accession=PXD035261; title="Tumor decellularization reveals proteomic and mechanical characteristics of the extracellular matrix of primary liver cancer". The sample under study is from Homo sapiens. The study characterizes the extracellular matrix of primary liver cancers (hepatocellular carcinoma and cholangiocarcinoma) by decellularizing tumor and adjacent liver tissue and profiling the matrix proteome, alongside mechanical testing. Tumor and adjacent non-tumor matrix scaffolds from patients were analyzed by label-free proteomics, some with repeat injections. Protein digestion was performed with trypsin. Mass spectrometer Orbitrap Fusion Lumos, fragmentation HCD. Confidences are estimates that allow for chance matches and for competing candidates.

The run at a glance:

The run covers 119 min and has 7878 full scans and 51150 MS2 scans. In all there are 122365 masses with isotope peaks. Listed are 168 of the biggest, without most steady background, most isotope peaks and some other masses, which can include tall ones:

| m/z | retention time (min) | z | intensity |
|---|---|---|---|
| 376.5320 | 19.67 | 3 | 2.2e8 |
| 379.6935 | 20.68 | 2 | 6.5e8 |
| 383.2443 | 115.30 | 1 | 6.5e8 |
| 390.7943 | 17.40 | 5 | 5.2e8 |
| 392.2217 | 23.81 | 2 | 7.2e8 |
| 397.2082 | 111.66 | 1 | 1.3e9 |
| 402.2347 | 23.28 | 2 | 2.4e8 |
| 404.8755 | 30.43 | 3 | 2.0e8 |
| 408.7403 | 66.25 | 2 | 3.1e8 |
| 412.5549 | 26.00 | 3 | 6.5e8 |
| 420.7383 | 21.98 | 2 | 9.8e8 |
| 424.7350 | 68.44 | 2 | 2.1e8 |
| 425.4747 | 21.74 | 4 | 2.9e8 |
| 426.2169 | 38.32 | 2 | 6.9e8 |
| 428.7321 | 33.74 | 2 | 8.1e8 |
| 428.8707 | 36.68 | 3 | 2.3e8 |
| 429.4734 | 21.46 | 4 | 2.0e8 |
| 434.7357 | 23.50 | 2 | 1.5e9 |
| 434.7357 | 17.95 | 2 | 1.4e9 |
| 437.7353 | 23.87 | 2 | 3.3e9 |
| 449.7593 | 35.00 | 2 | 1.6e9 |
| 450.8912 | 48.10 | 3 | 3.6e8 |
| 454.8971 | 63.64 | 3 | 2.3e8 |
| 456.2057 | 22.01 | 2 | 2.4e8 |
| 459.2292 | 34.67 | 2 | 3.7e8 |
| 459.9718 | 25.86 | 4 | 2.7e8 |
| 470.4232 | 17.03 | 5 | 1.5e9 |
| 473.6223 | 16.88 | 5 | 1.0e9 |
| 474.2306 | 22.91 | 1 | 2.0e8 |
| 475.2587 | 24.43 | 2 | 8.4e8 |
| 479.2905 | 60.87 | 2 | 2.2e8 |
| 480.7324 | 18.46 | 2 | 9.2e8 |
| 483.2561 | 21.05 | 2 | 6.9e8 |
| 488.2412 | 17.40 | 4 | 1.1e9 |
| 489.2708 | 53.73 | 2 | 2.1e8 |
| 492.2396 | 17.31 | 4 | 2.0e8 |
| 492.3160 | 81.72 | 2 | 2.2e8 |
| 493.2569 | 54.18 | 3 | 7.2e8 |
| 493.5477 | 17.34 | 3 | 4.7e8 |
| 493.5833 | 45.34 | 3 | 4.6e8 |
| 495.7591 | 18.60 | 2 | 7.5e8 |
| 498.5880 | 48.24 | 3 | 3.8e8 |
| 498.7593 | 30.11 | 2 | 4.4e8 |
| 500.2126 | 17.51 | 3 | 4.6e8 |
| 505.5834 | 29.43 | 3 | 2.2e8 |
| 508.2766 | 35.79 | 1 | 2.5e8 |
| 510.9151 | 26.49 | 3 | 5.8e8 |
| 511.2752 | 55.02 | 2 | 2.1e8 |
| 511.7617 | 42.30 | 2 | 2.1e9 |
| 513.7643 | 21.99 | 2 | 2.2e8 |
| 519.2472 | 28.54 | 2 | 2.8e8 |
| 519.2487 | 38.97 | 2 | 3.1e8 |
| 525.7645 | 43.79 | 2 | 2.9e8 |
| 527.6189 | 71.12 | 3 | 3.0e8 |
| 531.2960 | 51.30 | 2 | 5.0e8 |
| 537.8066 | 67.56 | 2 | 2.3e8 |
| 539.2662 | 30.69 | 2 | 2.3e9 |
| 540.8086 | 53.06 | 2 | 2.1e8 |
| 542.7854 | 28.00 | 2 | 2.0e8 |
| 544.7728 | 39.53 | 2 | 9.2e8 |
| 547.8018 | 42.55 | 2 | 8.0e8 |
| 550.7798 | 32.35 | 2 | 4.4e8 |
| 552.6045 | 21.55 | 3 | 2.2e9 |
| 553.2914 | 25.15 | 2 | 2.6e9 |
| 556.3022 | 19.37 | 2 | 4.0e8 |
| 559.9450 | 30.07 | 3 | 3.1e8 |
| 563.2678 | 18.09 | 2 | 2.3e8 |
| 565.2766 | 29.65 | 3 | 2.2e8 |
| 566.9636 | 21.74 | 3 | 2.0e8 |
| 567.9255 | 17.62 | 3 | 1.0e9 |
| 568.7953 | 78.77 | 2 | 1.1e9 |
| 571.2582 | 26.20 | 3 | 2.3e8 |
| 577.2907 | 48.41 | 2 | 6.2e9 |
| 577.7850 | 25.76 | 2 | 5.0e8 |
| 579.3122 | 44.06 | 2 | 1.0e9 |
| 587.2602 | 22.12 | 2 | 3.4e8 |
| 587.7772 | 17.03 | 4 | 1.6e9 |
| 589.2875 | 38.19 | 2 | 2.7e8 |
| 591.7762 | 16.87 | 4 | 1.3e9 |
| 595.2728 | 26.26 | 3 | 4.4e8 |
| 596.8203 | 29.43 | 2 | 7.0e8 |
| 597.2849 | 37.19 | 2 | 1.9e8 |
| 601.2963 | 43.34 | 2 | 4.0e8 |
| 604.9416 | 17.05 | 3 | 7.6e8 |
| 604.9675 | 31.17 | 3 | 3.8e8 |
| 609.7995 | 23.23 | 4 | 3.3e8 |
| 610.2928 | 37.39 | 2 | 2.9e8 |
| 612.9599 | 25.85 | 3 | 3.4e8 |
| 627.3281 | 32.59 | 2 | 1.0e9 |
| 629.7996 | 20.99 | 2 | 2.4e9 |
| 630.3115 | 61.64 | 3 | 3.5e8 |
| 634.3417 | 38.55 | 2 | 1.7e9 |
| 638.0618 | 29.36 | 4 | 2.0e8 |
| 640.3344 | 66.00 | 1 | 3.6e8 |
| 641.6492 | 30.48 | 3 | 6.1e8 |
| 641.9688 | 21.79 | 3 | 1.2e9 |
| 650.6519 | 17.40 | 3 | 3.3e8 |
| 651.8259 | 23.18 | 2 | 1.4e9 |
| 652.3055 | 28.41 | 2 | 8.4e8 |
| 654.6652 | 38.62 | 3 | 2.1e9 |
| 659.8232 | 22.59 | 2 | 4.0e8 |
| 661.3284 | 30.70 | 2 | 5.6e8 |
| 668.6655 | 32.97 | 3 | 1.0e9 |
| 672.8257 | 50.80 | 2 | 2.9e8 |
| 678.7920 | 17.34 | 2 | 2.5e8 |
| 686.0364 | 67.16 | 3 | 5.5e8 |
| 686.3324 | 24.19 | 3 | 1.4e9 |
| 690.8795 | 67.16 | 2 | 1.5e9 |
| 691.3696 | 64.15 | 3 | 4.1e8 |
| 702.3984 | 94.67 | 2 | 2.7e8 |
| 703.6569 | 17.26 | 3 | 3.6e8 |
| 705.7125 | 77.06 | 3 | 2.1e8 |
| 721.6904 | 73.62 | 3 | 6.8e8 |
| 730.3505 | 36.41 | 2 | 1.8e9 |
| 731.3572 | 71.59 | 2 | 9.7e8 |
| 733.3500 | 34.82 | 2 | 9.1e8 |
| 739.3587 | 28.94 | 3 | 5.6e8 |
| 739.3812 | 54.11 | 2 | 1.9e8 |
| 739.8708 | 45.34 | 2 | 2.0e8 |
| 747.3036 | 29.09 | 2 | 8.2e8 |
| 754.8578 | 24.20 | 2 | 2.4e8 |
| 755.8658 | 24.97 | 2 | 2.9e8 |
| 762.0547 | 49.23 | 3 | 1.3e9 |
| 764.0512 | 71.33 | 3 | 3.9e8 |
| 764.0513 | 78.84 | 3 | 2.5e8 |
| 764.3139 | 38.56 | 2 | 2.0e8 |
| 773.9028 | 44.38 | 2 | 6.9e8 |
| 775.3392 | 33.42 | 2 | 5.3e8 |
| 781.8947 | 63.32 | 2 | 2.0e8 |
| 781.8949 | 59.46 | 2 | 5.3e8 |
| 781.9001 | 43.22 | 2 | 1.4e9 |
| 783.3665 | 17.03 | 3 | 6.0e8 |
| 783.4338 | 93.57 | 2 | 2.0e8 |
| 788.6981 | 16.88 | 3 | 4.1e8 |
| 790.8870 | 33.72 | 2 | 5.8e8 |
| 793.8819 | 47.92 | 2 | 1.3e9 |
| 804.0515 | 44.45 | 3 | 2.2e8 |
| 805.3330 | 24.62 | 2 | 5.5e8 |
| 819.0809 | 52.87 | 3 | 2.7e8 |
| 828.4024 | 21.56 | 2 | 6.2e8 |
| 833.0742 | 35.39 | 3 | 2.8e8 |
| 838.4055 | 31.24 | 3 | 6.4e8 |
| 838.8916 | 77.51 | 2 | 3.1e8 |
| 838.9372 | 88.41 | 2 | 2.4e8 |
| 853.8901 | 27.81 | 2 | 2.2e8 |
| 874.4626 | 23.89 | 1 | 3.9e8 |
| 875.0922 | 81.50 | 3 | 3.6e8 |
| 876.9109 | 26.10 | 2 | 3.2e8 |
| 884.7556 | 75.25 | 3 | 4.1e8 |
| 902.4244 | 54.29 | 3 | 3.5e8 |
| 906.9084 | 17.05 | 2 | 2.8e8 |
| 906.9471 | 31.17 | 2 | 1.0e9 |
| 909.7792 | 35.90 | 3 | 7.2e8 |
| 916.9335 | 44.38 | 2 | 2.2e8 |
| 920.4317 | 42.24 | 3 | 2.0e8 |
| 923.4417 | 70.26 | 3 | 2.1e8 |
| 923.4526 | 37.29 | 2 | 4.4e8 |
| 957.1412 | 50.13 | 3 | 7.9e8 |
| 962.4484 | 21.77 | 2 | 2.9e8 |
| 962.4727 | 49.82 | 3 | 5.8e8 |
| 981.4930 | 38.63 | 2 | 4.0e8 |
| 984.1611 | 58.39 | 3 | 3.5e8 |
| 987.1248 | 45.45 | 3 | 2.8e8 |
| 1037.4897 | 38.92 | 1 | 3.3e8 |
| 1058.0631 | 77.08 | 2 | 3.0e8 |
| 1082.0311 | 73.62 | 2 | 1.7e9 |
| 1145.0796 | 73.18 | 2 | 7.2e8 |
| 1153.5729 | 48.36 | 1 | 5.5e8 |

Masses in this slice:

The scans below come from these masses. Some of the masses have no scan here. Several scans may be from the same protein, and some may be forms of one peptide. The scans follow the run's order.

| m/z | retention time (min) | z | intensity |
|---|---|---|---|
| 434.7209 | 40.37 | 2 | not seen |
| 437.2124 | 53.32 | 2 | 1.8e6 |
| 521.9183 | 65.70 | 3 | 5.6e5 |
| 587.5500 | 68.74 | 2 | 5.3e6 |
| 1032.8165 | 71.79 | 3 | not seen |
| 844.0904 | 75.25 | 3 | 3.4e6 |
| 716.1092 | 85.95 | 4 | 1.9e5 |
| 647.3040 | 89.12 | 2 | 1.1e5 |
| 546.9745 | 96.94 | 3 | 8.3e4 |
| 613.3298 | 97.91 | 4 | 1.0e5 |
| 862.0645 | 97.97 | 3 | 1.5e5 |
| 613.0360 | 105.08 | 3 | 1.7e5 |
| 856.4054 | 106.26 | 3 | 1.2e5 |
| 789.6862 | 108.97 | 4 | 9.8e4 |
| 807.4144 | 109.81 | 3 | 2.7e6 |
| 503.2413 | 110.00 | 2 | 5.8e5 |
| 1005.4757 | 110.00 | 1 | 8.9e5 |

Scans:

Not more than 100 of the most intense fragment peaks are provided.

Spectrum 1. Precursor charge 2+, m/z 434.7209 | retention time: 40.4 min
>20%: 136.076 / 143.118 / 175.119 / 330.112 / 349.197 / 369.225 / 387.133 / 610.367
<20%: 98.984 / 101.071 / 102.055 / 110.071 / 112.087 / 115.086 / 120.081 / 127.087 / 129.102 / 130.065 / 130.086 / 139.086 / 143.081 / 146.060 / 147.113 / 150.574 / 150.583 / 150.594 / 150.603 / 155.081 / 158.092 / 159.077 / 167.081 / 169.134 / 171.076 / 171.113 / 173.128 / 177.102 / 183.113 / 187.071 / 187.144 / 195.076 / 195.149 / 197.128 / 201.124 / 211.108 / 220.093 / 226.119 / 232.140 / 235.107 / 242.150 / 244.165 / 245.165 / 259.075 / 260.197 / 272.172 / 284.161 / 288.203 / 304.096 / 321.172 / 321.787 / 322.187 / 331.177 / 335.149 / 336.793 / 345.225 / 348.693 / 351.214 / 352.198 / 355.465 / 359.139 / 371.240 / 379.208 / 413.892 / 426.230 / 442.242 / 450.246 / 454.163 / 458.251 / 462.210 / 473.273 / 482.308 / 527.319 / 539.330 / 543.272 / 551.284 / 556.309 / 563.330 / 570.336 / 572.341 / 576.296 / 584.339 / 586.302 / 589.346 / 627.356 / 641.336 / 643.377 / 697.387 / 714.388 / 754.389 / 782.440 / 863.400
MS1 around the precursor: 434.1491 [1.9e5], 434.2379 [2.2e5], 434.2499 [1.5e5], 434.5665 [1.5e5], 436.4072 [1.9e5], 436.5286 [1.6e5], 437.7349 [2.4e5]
Best hit: (pyro)-QM(ox)AGLPPR, 99%
Source protein: Microfibrillar-associated protein 5 (MFAP5, Q13361)
Ions assigned: 175.119 y(1) | 272.172 y(2) | 369.225 y(3) | 482.308 y(4) | 539.330 y(5) | 610.367 y(6) | 379.208 y(7) 2+ | 259.075 b(2) | 330.112 b(3) | 387.133 b(4) | 158.092 y(1)-NH3 | 351.214 y(3)-H2O | 352.198 y(3)-NH3 | 195.076 b(2)-CH4SO | 359.139 a(4) | 242.150 int(AGL) | 101.071 Q immonium | 112.087 R-NH3 immonium

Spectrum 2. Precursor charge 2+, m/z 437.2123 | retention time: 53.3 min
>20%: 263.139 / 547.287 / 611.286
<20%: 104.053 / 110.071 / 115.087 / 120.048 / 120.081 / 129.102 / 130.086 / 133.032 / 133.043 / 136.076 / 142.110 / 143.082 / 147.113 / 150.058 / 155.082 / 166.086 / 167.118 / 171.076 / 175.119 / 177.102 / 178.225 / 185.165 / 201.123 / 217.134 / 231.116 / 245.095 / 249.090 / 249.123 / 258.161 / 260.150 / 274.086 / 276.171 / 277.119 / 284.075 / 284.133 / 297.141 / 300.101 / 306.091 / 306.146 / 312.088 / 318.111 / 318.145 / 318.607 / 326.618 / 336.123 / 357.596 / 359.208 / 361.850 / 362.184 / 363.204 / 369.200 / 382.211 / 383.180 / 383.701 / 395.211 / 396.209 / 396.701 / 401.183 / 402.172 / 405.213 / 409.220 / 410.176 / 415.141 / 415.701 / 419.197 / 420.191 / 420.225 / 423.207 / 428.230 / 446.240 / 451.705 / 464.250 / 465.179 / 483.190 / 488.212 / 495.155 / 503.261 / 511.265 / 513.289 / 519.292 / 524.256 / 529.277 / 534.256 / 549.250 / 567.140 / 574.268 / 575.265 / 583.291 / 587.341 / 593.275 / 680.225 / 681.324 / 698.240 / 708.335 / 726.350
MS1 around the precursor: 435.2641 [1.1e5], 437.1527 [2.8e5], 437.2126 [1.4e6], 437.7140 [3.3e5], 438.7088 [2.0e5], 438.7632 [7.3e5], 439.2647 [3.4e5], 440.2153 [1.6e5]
Best hit: KFSTM(ox)PF, 95%
Source protein: Collagen alpha-1(IV) chain (COL4A1, P02462)
Ions assigned: 166.086 y(1) | 263.139 y(2) | 410.176 y(3) | 276.171 b(2) | 363.204 b(3) | 464.250 b(4) | 611.286 b(5) | 306.146 b(5) 2+ | 708.335 b(6) | 534.256 y(5)-CH4SO | 681.324 y(6)-CH4SO | 258.161 b(2)-H2O | 446.240 b(4)-H2O | 547.287 b(5)-CH4SO | 593.275 b(5)-H2O | 297.141 b(5)-H2O 2+ | 583.291 a(5) | 405.213 parent-CH4SO 2+ | 245.095 int(M(ox)P) | 249.090 int(TM(ox)) | 318.111 int(STM(ox)-H2O) | 336.123 int(STM(ox)) | 483.190 int(FSTM(ox)) | 104.053 M immonium | 120.081 F immonium

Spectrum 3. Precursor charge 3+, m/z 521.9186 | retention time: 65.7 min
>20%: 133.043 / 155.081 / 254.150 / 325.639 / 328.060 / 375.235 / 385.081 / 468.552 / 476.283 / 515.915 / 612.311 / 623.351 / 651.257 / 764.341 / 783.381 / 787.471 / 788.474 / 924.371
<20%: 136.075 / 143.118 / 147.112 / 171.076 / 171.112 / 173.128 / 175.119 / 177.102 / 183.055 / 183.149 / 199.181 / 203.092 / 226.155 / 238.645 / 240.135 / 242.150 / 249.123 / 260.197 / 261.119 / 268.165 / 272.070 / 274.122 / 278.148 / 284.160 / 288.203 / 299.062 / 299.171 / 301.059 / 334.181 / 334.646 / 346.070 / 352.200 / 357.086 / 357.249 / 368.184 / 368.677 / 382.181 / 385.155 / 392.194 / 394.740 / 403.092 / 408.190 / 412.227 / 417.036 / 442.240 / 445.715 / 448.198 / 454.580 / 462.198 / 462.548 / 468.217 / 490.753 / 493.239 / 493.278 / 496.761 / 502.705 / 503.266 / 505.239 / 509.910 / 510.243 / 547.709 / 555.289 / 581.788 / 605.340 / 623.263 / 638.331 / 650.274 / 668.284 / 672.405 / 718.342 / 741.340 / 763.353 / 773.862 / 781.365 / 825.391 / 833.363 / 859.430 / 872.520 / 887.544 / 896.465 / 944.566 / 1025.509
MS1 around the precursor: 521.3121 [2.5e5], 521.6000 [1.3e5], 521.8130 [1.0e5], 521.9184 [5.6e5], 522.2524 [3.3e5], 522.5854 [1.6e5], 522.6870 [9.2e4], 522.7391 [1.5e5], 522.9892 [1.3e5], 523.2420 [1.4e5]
Best hit: QC(cam)IHQ(deam)LC(cam)FTSLR, 99%
Source protein: Microfibrillar-associated protein 5 (MFAP5, Q13361)
Ions assigned: 175.119 y(1) | 288.203 y(2) | 375.235 y(3) | 476.283 y(4) | 238.645 y(4) 2+ | 623.351 y(5) | 783.381 y(6) | 392.194 y(6) 2+ | 896.465 y(7) | 1025.509 y(8) | 581.788 y(9) 2+ | 638.331 y(10) 2+ | 718.342 y(11) 2+ | 668.284 b(5) | 334.646 b(5) 2+ | 781.365 b(6) | 605.340 y(5)-H2O | 272.070 b(2)-NH3 | 385.155 b(3)-NH3 | 261.119 b(4)-H2O 2+ | 650.274 b(5)-H2O | 651.257 b(5)-NH3 | 325.639 b(5)-H2O 2+ | 763.353 b(6)-H2O | 764.341 b(6)-NH3 | 382.181 b(6)-H2O 2+ | 924.371 b(7)-NH3 | 462.198 b(7)-H2O 2+ | 515.915 parent-H2O 3+ | 249.123 int(FT) | 274.122 int(C(cam)I) | 493.278 int(IHQ(deam)L) | 133.043 C(cam) immonium

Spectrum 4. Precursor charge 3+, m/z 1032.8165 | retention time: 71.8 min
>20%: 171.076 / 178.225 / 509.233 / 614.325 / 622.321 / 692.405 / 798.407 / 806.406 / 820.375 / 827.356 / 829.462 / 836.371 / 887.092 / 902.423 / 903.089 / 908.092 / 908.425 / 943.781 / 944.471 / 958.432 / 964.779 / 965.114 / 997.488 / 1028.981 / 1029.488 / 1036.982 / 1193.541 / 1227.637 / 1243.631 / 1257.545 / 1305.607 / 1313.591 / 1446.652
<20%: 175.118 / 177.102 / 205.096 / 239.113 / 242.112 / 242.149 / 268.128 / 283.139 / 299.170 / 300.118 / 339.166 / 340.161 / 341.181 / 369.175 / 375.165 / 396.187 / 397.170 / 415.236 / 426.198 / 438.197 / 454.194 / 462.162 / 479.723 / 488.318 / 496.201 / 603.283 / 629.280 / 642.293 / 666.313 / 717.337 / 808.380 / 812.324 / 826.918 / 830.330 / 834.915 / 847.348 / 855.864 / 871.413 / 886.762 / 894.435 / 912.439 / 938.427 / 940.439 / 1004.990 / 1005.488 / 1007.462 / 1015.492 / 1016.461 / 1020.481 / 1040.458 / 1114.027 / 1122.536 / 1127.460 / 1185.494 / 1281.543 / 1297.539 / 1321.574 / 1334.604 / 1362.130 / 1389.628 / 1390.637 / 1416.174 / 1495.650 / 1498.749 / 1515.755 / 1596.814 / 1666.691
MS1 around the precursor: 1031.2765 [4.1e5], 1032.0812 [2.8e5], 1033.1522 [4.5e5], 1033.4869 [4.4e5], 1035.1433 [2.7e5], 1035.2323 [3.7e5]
Best hit: GFP(ox)GP(ox)PGP(ox)DGLP(ox)GSM(ox)GPP(ox)GTPSVDHGFLVTR, 15%; else GFP(ox)GPP(ox)GP(ox)DGLPGSM(ox)GP(ox)P(ox)GTPSVDHGFLVTR, 15%
Too few site-determining ions to place the modification firmly.
Source protein: Collagen alpha-1(IV) chain (COL4A1, P02462), if the peptide is right
Ions assigned (top candidate): 175.118 y(1) | 488.318 y(4) | 692.405 y(6) | 829.462 y(7) | 415.236 y(7) 2+ | 944.471 y(8) | 1227.637 y(11) | 614.325 y(11) 2+ | 1498.749 y(14) | 798.407 y(15) 2+ | 826.918 y(16) 2+ | 1028.981 y(20) 2+ | 1114.027 y(22) 2+ | 1446.652 y(29) 2+ | 964.779 y(29) 3+ | 205.096 b(2) | 375.165 b(4) | 642.293 b(7) | 1040.458 b(11) | 1297.539 b(14) | 1020.481 y(20)-NH3 2+ | 177.102 a(2) | 268.128 int(GP(ox)P) | 341.181 int(GLP(ox)G) | 369.175 int(PP(ox)GT) | 438.197 int(P(ox)GP(ox)PG) | 462.162 int(P(ox)GSM(ox)G) | 496.201 int(P(ox)PGP(ox)D) | 965.114 y(29) 3+ M+1 | 1029.488 y(20) 2+ M+1

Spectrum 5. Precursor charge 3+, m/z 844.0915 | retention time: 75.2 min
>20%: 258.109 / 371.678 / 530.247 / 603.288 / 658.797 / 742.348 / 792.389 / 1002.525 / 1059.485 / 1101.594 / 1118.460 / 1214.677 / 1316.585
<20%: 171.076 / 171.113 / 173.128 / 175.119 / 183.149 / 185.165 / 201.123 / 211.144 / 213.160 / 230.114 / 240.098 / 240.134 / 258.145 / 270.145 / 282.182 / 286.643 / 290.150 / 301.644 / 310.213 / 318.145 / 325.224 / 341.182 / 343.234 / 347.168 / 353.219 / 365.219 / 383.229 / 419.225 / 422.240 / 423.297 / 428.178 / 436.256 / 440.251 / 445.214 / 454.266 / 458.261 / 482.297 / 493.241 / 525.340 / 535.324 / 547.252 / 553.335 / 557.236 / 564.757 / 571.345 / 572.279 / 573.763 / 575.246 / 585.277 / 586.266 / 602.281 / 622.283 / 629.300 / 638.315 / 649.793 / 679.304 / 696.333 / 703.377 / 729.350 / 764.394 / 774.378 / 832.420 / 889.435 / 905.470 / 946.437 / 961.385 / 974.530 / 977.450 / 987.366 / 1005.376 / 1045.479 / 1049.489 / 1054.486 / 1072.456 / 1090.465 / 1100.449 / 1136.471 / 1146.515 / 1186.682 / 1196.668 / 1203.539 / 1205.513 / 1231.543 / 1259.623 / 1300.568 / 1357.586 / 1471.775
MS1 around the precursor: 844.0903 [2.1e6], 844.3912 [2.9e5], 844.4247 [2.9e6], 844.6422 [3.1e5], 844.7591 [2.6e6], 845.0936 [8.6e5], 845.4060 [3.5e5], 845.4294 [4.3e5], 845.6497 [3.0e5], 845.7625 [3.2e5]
Best hit: IVPLPGPP(ox)GAEGLP(ox)GSP(ox)GFP(ox)GPQGDR, 60%; else IVPLP(ox)GPPGAEGLP(ox)GSP(ox)GFP(ox)GPQGDR, 10%
Too few site-determining ions to place the modification firmly.
Source protein: Collagen alpha-1(IV) chain (COL4A1, P02462), if the peptide is right
Ions assigned (top candidate): 175.119 y(1) | 290.150 y(2) | 347.168 y(3) | 572.279 y(5) | 286.643 y(5) 2+ | 629.300 y(6) | 742.348 y(7) | 371.678 y(7) 2+ | 445.214 y(8) 2+ | 946.437 y(9) | 1059.485 y(10) | 530.247 y(10) 2+ | 1146.515 y(11) | 573.763 y(11) 2+ | 1203.539 y(12) | 1316.585 y(13) | 658.797 y(13) 2+ | 977.450 y(20) 2+ | 1054.486 y(22) 2+ | 213.160 b(2) | 310.213 b(3) | 423.297 b(4) | 1101.594 b(12) | 1214.677 b(13) | 1471.775 b(16) | 564.757 y(11)-H2O 2+ | 649.793 y(13)-H2O 2+ | 1045.479 y(22)-H2O 2+ | 1196.668 b(13)-H2O | 185.165 a(2) | 1186.682 a(13) | 171.076 int(P(ox)G) | 171.113 int(GL) | 183.149 int(PL-CO) | 211.144 int(PL) | 240.098 int(GAE-H2O) | 258.109 int(GAE) | 318.145 int(P(ox)GF) | 341.182 int(GLP(ox)G) | 365.219 int(PLPG) | 428.178 int(P(ox)GAEG) | 493.241 int(PGPP(ox)GA) | 575.246 int(P(ox)GSP(ox)GF)

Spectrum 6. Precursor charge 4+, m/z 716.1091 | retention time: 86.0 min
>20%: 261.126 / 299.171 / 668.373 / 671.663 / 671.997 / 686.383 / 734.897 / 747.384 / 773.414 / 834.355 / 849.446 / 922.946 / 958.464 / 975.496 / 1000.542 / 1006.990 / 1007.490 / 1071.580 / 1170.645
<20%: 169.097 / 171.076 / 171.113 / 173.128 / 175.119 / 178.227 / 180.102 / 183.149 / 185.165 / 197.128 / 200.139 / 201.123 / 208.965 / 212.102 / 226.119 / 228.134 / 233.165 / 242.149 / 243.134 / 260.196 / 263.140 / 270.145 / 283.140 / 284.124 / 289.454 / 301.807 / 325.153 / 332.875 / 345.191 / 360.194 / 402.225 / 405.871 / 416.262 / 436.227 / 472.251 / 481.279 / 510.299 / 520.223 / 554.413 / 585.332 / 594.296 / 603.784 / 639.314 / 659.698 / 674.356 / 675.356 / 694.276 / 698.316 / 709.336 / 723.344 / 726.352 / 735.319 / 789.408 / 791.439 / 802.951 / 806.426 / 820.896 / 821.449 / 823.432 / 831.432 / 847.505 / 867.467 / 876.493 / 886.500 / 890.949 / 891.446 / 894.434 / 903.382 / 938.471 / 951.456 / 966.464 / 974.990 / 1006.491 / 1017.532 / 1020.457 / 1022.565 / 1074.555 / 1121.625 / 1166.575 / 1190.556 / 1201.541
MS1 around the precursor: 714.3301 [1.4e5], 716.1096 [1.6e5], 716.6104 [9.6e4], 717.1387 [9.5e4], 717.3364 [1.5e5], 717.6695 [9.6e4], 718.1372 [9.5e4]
Best hit: VRTDITYPAGFM(ox)DVISIDKTGENFR, 99%
Source protein: Small ribosomal subunit protein eS4, X isoform (RPS4X, P62701)
Ions assigned: 175.119 y(1) | 436.227 y(3) | 283.140 y(4) 2+ | 723.344 y(6) | 966.464 y(8) | 1166.575 y(10) | 747.384 y(13) 2+ | 820.896 y(14) 2+ | 894.434 y(15) 2+ | 922.946 y(16) 2+ | 958.464 y(17) 2+ | 639.314 y(17) 3+ | 1006.990 y(18) 2+ | 671.663 y(18) 3+ | 472.251 b(4) | 585.332 b(5) | 686.383 b(6) | 849.446 b(7) | 1017.532 b(9) | 1074.555 b(10) | 890.949 y(16)-CH4SO 2+ | 974.990 y(18)-CH4SO 2+ | 668.373 b(6)-H2O | 831.432 b(7)-H2O | 821.449 a(7) | 226.119 int(PAG) | 520.223 int(PAGFM(ox)) | 671.997 y(18) 3+ M+1 | 891.446 y(16)-CH4SO 2+ M+1 | 975.496 y(18)-CH4SO 2+ M+1 | 1007.490 y(18) 2+ M+1

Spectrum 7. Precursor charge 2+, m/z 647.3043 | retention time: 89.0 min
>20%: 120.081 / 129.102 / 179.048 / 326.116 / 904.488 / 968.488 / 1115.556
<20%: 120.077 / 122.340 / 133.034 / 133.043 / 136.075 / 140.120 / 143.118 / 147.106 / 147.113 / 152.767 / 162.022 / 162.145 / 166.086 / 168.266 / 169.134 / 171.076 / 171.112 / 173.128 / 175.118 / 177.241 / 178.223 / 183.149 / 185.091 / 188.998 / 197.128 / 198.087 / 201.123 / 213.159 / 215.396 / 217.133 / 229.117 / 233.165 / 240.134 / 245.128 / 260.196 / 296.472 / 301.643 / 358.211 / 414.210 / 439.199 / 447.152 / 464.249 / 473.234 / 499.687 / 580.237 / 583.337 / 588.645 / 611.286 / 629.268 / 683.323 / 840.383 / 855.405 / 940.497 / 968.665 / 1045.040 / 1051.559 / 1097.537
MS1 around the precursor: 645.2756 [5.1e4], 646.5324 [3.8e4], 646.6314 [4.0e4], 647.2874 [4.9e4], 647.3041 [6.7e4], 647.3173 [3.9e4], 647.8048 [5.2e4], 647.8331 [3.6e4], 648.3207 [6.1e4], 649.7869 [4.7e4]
Relative to scan 2, the neutral mass is about 420.18 Da heavier. Shared peaks include scan 2's b(4) and b(5). Shifted by that mass: that scan's y(2) to 683.323 (y(5) here).
Best hit: KFSTM(ox)PFLFC(cam), 99%
Source protein: Collagen alpha-1(IV) chain (COL4A1, P02462)
Ions assigned: 179.048 y(1) | 326.116 y(2) | 439.199 y(3) | 683.323 y(5) | 464.249 b(4) | 611.286 b(5) | 855.405 b(7) | 968.488 b(8) | 1115.556 b(9) | 904.488 b(8)-CH4SO | 1051.559 b(9)-CH4SO | 1097.537 b(9)-H2O | 940.497 a(8) | 217.133 int(PF-CO) | 245.128 int(PF) | 358.211 int(PFL) | 120.081 F immonium | 133.043 C(cam) immonium

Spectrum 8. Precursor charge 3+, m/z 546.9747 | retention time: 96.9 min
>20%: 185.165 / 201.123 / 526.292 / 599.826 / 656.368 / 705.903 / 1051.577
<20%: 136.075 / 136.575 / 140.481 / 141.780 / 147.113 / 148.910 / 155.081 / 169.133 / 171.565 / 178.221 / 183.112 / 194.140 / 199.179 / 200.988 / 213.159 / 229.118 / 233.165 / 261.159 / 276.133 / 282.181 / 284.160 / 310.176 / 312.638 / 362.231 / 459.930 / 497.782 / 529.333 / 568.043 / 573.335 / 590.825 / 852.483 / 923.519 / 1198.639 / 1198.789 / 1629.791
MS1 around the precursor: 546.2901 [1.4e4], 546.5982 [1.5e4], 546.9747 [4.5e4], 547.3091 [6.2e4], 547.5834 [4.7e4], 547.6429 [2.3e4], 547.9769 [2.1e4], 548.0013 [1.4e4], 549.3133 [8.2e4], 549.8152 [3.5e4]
Best hit: EVVIFGAASELFTKK, 99%
Source protein: Hydroxymethylglutaryl-CoA lyase, mitochondrial (HMGCL, P35914)
Ions assigned: 147.113 y(1) | 852.483 y(7) | 923.519 y(8) | 497.782 y(9) 2+ | 1051.577 y(10) | 526.292 y(10) 2+ | 1198.639 y(11) | 599.826 y(11) 2+ | 656.368 y(12) 2+ | 705.903 y(13) 2+ | 229.118 b(2) | 590.825 y(11)-H2O 2+ | 310.176 b(3)-H2O | 201.123 a(2) | 185.165 int(VI-CO) | 213.159 int(VI) | 233.165 int(IF-CO) | 261.159 int(IF) | 276.133 int(FGA)

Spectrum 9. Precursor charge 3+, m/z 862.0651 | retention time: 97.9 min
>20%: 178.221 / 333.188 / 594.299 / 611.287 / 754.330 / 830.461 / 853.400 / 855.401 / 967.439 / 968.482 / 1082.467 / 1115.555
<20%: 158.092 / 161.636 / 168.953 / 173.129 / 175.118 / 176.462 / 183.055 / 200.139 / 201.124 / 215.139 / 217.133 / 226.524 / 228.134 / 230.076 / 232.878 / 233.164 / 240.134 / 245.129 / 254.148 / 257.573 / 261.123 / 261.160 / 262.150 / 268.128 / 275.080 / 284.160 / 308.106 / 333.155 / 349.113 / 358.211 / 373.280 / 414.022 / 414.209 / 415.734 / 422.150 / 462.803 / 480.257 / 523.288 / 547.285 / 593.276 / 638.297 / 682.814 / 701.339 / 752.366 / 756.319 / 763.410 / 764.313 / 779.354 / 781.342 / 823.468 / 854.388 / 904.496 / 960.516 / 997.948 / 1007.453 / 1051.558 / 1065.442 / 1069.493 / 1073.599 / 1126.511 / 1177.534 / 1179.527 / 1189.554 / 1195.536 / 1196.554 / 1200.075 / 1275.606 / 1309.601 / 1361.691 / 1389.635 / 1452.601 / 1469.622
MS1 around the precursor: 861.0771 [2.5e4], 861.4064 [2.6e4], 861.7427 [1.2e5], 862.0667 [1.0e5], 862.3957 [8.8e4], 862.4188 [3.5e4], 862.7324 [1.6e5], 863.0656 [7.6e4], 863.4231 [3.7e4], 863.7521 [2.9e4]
Compared with scan 7, this peptide measures about 1290.58 Da heavier. Shared peaks include scan 7's b(5), b(7), b(8) and b(9). Shifted by that mass: scan 7's y(1) to 1469.622 (y(12) here).
Best hit: KFSTM(ox)PFLFC(cam)NIN(deam)NVC(cam)NFASR, 95%
Source protein: Collagen alpha-1(IV) chain (COL4A1, P02462)
Ions assigned: 175.118 y(1) | 262.150 y(2) | 333.188 y(3) | 480.257 y(4) | 594.299 y(5) | 754.330 y(6) | 853.400 y(7) | 967.439 y(8) | 1082.467 y(9) | 1195.536 y(10) | 1309.601 y(11) | 1469.622 y(12) | 611.287 b(5) | 855.401 b(7) | 968.482 b(8) | 1115.555 b(9) | 1275.606 b(10) | 638.297 b(10) 2+ | 1389.635 b(11) | 1126.511 b(18) 2+ | 158.092 y(1)-NH3 | 245.129 y(2)-NH3 | 1065.442 y(9)-NH3 | 1177.534 y(10)-H2O | 1452.601 y(12)-NH3 | 547.285 b(5)-CH4SO | 593.276 b(5)-H2O | 904.496 b(8)-CH4SO | 1051.558 b(9)-CH4SO | 200.139 int(NI-CO) | 228.134 int(NI) | 230.076 int(N(deam)N) | 233.164 int(FL-CO) | 261.160 int(FL) | 275.080 int(C(cam)N) | 308.106 int(FC(cam)) | 333.155 int(NFA) | 358.211 int(PFL) | 422.150 int(FC(cam)N) | 779.354 int(PFLFC(cam)N)

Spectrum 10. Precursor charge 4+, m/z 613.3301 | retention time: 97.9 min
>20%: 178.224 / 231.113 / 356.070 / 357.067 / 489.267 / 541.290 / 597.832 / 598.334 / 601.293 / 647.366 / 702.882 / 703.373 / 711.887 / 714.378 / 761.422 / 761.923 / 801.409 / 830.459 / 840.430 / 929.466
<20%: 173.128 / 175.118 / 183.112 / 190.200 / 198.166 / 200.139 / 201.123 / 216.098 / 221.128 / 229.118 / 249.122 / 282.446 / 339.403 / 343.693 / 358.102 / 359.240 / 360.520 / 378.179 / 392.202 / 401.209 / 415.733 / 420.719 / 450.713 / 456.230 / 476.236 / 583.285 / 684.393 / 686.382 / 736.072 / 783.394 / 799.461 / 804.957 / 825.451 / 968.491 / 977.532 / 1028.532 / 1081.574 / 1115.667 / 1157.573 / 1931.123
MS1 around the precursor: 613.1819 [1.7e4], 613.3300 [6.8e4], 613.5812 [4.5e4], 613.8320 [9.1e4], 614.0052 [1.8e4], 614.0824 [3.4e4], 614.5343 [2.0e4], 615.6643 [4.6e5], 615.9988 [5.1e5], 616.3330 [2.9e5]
Best hit: ERVESLSQVEVILQHSAADIAR, 99%
Source protein: Laminin subunit beta-1 (LAMB1, P07942)
Ions assigned: 175.118 y(1) | 359.240 y(3) | 703.373 y(7) | 840.430 y(8) | 420.719 y(8) 2+ | 968.491 y(9) | 1081.574 y(10) | 541.290 y(10) 2+ | 597.832 y(11) 2+ | 647.366 y(12) 2+ | 711.887 y(13) 2+ | 761.422 y(14) 2+ | 825.451 y(15) 2+ | 601.293 b(5) | 714.378 b(6) | 801.409 b(7) | 401.209 b(7) 2+ | 929.466 b(8) | 1028.532 b(9) | 1157.573 b(10) | 598.334 y(6)-H2O | 476.236 y(9)-NH3 2+ | 702.882 y(13)-H2O 2+ | 249.122 b(4)-NH3 2+ | 583.285 b(5)-H2O | 783.394 b(7)-H2O | 392.202 b(7)-H2O 2+ | 456.230 b(8)-H2O 2+ | 686.382 a(6) | 173.128 int(SL-CO) | 183.112 int(SL-H2O) | 201.123 int(SL) | 216.098 int(SQ) | 229.118 int(VE) | 761.923 y(14) 2+ M+1

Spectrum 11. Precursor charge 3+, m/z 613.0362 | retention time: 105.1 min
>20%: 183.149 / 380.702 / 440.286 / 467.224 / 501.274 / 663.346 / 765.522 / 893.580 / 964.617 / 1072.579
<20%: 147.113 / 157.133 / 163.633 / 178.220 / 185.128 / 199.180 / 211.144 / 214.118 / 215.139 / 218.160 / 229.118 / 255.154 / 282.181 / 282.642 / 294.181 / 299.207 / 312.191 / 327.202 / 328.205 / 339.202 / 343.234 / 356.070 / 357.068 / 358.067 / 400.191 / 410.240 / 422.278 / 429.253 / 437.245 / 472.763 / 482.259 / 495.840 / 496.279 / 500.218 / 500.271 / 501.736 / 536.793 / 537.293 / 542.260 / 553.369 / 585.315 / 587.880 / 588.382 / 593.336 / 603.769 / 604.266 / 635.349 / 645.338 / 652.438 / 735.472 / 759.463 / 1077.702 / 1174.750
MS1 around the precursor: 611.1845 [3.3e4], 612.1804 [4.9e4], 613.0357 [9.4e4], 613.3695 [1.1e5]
Best hit: HDTLPVPLAGALVLPPVK, 99%
Source protein: Chordin (CHRD, Q9H2X0)
Ions assigned: 147.113 y(1) | 343.234 y(3) | 440.286 y(4) | 553.369 y(5) | 652.438 y(6) | 765.522 y(7) | 893.580 y(9) | 964.617 y(10) | 1077.702 y(11) | 1174.750 y(12) | 587.880 y(12) 2+ | 467.224 b(4) | 282.642 b(5) 2+ | 663.346 b(6) | 380.702 b(7) 2+ | 437.245 b(8) 2+ | 472.763 b(9) 2+ | 501.274 b(10) 2+ | 1072.579 b(11) | 536.793 b(11) 2+ | 593.336 b(12) 2+ | 422.278 y(4)-H2O | 645.338 b(6)-H2O | 635.349 a(6) | 157.133 int(LA-CO) | 183.149 int(LP-CO) | 185.128 int(LA) | 211.144 int(LP) | 215.139 int(TL) | 282.181 int(PLA) | 294.181 int(PVP) | 312.191 int(TLP) | 339.202 int(PLAG) | 410.240 int(PLAGA) | 537.293 b(11) 2+ M+1 | 588.382 y(12) 2+ M+1

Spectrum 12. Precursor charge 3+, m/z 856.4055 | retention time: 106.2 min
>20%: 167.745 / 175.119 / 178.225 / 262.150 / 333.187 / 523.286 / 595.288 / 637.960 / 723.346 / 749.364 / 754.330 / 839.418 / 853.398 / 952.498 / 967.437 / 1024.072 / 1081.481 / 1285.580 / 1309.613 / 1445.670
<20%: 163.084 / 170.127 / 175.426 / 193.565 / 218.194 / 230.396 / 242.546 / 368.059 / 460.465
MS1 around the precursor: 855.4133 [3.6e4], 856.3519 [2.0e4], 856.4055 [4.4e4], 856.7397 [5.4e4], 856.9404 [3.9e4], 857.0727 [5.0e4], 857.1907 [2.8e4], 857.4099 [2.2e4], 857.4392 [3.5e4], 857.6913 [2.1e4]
Compared with scan 9, this peptide measures about 16.98 Da lighter. Recurring here: that scan's y(1), y(2), y(3), y(6), y(7) and y(8).
Best hit: KFSTMPFLFC(cam)NINNVC(cam)NFASR, 99%
Source protein: Collagen alpha-1(IV) chain (COL4A1, P02462)
Ions assigned: 175.119 y(1) | 262.150 y(2) | 333.187 y(3) | 754.330 y(6) | 853.398 y(7) | 967.437 y(8) | 1081.481 y(9) | 595.288 b(5) | 839.418 b(7) | 952.498 b(8)

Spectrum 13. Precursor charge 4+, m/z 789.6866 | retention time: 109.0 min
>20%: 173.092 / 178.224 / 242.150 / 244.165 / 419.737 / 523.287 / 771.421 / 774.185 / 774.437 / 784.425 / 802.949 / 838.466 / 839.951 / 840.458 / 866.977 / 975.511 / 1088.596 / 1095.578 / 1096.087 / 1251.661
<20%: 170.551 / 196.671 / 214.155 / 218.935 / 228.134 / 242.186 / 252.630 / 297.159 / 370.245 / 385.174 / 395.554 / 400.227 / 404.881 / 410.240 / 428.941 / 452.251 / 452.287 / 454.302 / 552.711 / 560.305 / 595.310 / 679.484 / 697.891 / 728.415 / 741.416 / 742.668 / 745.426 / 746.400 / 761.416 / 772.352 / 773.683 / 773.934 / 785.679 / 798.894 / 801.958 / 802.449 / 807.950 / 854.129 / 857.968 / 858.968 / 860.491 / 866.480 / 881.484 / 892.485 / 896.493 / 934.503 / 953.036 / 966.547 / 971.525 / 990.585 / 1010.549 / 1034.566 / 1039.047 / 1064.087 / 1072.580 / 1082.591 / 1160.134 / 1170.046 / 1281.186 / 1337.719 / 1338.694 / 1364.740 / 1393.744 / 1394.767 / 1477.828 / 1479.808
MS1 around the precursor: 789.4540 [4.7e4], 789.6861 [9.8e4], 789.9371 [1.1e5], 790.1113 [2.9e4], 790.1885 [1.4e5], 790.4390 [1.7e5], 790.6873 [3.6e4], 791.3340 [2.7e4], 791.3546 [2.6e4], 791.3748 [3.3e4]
Best hit: KLQLDYVDLYLLHFPM(ox)ALKPGETPLPK, 99%
Source protein: Aldo-keto reductase family 1 member C4 (AKR1C4, P17516)
Ions assigned: 244.165 y(2) | 454.302 y(4) | 741.416 y(7) | 838.466 y(8) | 419.737 y(8) 2+ | 1394.767 y(13) | 697.891 y(13) 2+ | 771.421 y(14) 2+ | 839.951 y(15) 2+ | 560.305 y(15) 3+ | 896.493 y(16) 2+ | 953.036 y(17) 2+ | 1034.566 y(18) 2+ | 1393.744 y(24) 2+ | 242.186 b(2) | 370.245 b(3) | 761.416 b(6) | 860.491 b(7) | 975.511 b(8) | 1088.596 b(9) | 1251.661 b(10) | 1364.740 b(11) | 1477.828 b(12) | 807.950 b(13) 2+ | 881.484 b(14) 2+ | 1039.047 b(17) 2+ | 1095.578 b(18) 2+ | 971.525 b(25) 3+ | 1082.591 y(19)-NH3 2+ | 773.683 parent-CH4SO 4+ | 214.155 int(LQ-CO) | 242.150 int(LQ) | 385.174 int(PGET) | 595.310 int(PGETPL) | 773.934 parent-CH4SO 4+ M+1 | 774.185 parent-CH4SO 4+ M+2 | 774.437 parent-CH4SO 4+ M+3 | 840.458 y(15) 2+ M+1 | 1096.087 b(18) 2+ M+1

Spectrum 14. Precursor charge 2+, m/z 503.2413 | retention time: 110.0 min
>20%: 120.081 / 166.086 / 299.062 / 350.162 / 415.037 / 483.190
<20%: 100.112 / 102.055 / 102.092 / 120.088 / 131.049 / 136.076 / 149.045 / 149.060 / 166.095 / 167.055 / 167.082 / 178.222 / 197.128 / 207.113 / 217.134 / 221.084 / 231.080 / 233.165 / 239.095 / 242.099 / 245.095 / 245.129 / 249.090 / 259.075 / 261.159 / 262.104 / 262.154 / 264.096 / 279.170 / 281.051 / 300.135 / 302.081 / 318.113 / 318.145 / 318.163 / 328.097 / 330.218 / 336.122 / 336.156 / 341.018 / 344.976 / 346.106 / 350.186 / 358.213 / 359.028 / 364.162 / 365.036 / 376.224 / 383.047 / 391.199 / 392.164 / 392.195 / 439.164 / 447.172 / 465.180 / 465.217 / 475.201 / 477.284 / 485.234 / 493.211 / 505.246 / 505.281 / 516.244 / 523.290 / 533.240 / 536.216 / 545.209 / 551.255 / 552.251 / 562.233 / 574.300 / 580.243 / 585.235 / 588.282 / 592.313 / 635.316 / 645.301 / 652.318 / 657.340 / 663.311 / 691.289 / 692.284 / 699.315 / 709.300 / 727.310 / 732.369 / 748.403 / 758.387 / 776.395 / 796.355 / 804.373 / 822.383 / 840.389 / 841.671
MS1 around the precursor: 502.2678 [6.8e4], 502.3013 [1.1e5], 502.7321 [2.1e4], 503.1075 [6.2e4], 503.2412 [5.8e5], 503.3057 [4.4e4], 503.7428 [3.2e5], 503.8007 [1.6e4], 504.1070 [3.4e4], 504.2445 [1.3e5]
Best hit: FSTM(ox)PFLF, 98%
Source protein: Collagen alpha-1(IV) chain (COL4A1, P02462)
Ions assigned: 166.086 y(1) | 279.170 y(2) | 523.290 y(4) | 336.156 b(3) | 483.190 b(4) | 580.243 b(5) | 727.310 b(6) | 840.389 b(7) | 261.159 y(2)-H2O | 505.281 y(4)-H2O | 318.145 b(3)-H2O | 465.180 b(4)-H2O | 516.244 b(5)-CH4SO | 562.233 b(5)-H2O | 663.311 b(6)-CH4SO | 709.300 b(6)-H2O | 776.395 b(7)-CH4SO | 822.383 b(7)-H2O | 207.113 a(2) | 552.251 a(5) | 699.315 a(6) | 217.134 int(PF-CO) | 231.080 int(TM(ox)-H2O) | 245.095 int(M(ox)P) | 245.129 int(PF) | 249.090 int(TM(ox)) | 318.113 int(STM(ox)-H2O) | 336.122 int(STM(ox)) | 358.213 int(PFL) | 392.164 int(M(ox)PF) | 493.211 int(TM(ox)PF) | 505.246 int(M(ox)PFL) | 120.081 F immonium

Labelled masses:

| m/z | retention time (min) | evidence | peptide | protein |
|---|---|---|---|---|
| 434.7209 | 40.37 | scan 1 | (pyro)-QM(ox)AGLPPR | MFAP5 |
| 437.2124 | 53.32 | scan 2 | KFSTM(ox)PF | COL4A1 |
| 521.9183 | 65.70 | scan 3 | QC(cam)IHQ(deam)LC(cam)FTSLR | MFAP5 |
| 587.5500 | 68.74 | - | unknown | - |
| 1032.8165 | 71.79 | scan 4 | GFP(ox)GP(ox)PGP(ox)DGLP(ox)GSM(ox)GPP(ox)GTPSVDHGFLVTR (only a guess) | COL4A1, if the peptide is right |
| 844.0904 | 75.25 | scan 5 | IVPLPGPP(ox)GAEGLP(ox)GSP(ox)GFP(ox)GPQGDR (uncertain) | COL4A1, if the peptide is right |
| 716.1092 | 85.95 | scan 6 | VRTDITYPAGFM(ox)DVISIDKTGENFR | RPS4X |
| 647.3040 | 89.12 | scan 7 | KFSTM(ox)PFLFC(cam) | COL4A1 |
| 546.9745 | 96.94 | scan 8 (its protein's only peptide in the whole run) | EVVIFGAASELFTKK | HMGCL (rests on one peptide) |
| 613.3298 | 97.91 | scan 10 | ERVESLSQVEVILQHSAADIAR | LAMB1 |
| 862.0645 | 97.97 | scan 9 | KFSTM(ox)PFLFC(cam)NIN(deam)NVC(cam)NFASR | COL4A1 |
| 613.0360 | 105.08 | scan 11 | HDTLPVPLAGALVLPPVK | CHRD |
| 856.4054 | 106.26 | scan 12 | KFSTMPFLFC(cam)NINNVC(cam)NFASR | COL4A1 |
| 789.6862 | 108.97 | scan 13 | KLQLDYVDLYLLHFPM(ox)ALKPGETPLPK | AKR1C4 |
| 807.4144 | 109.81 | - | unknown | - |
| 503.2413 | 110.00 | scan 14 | FSTM(ox)PFLF | COL4A1 |
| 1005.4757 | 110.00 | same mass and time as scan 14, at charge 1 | FSTM(ox)PFLF | COL4A1 |

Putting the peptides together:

- Scans 1 and 3: 2 peptides of Microfibrillar-associated protein 5 (MFAP5, Q13361). These scans cover residues 103-114 and 142-149 of its 173 residues.
- Scans 2, 7, 9, 12 and 14: 4 peptides of Collagen alpha-1(IV) chain (COL4A1, P02462). These scans cover residues 1496-1516 of its 1669 residues. Scans 4 and 5 may belong here too.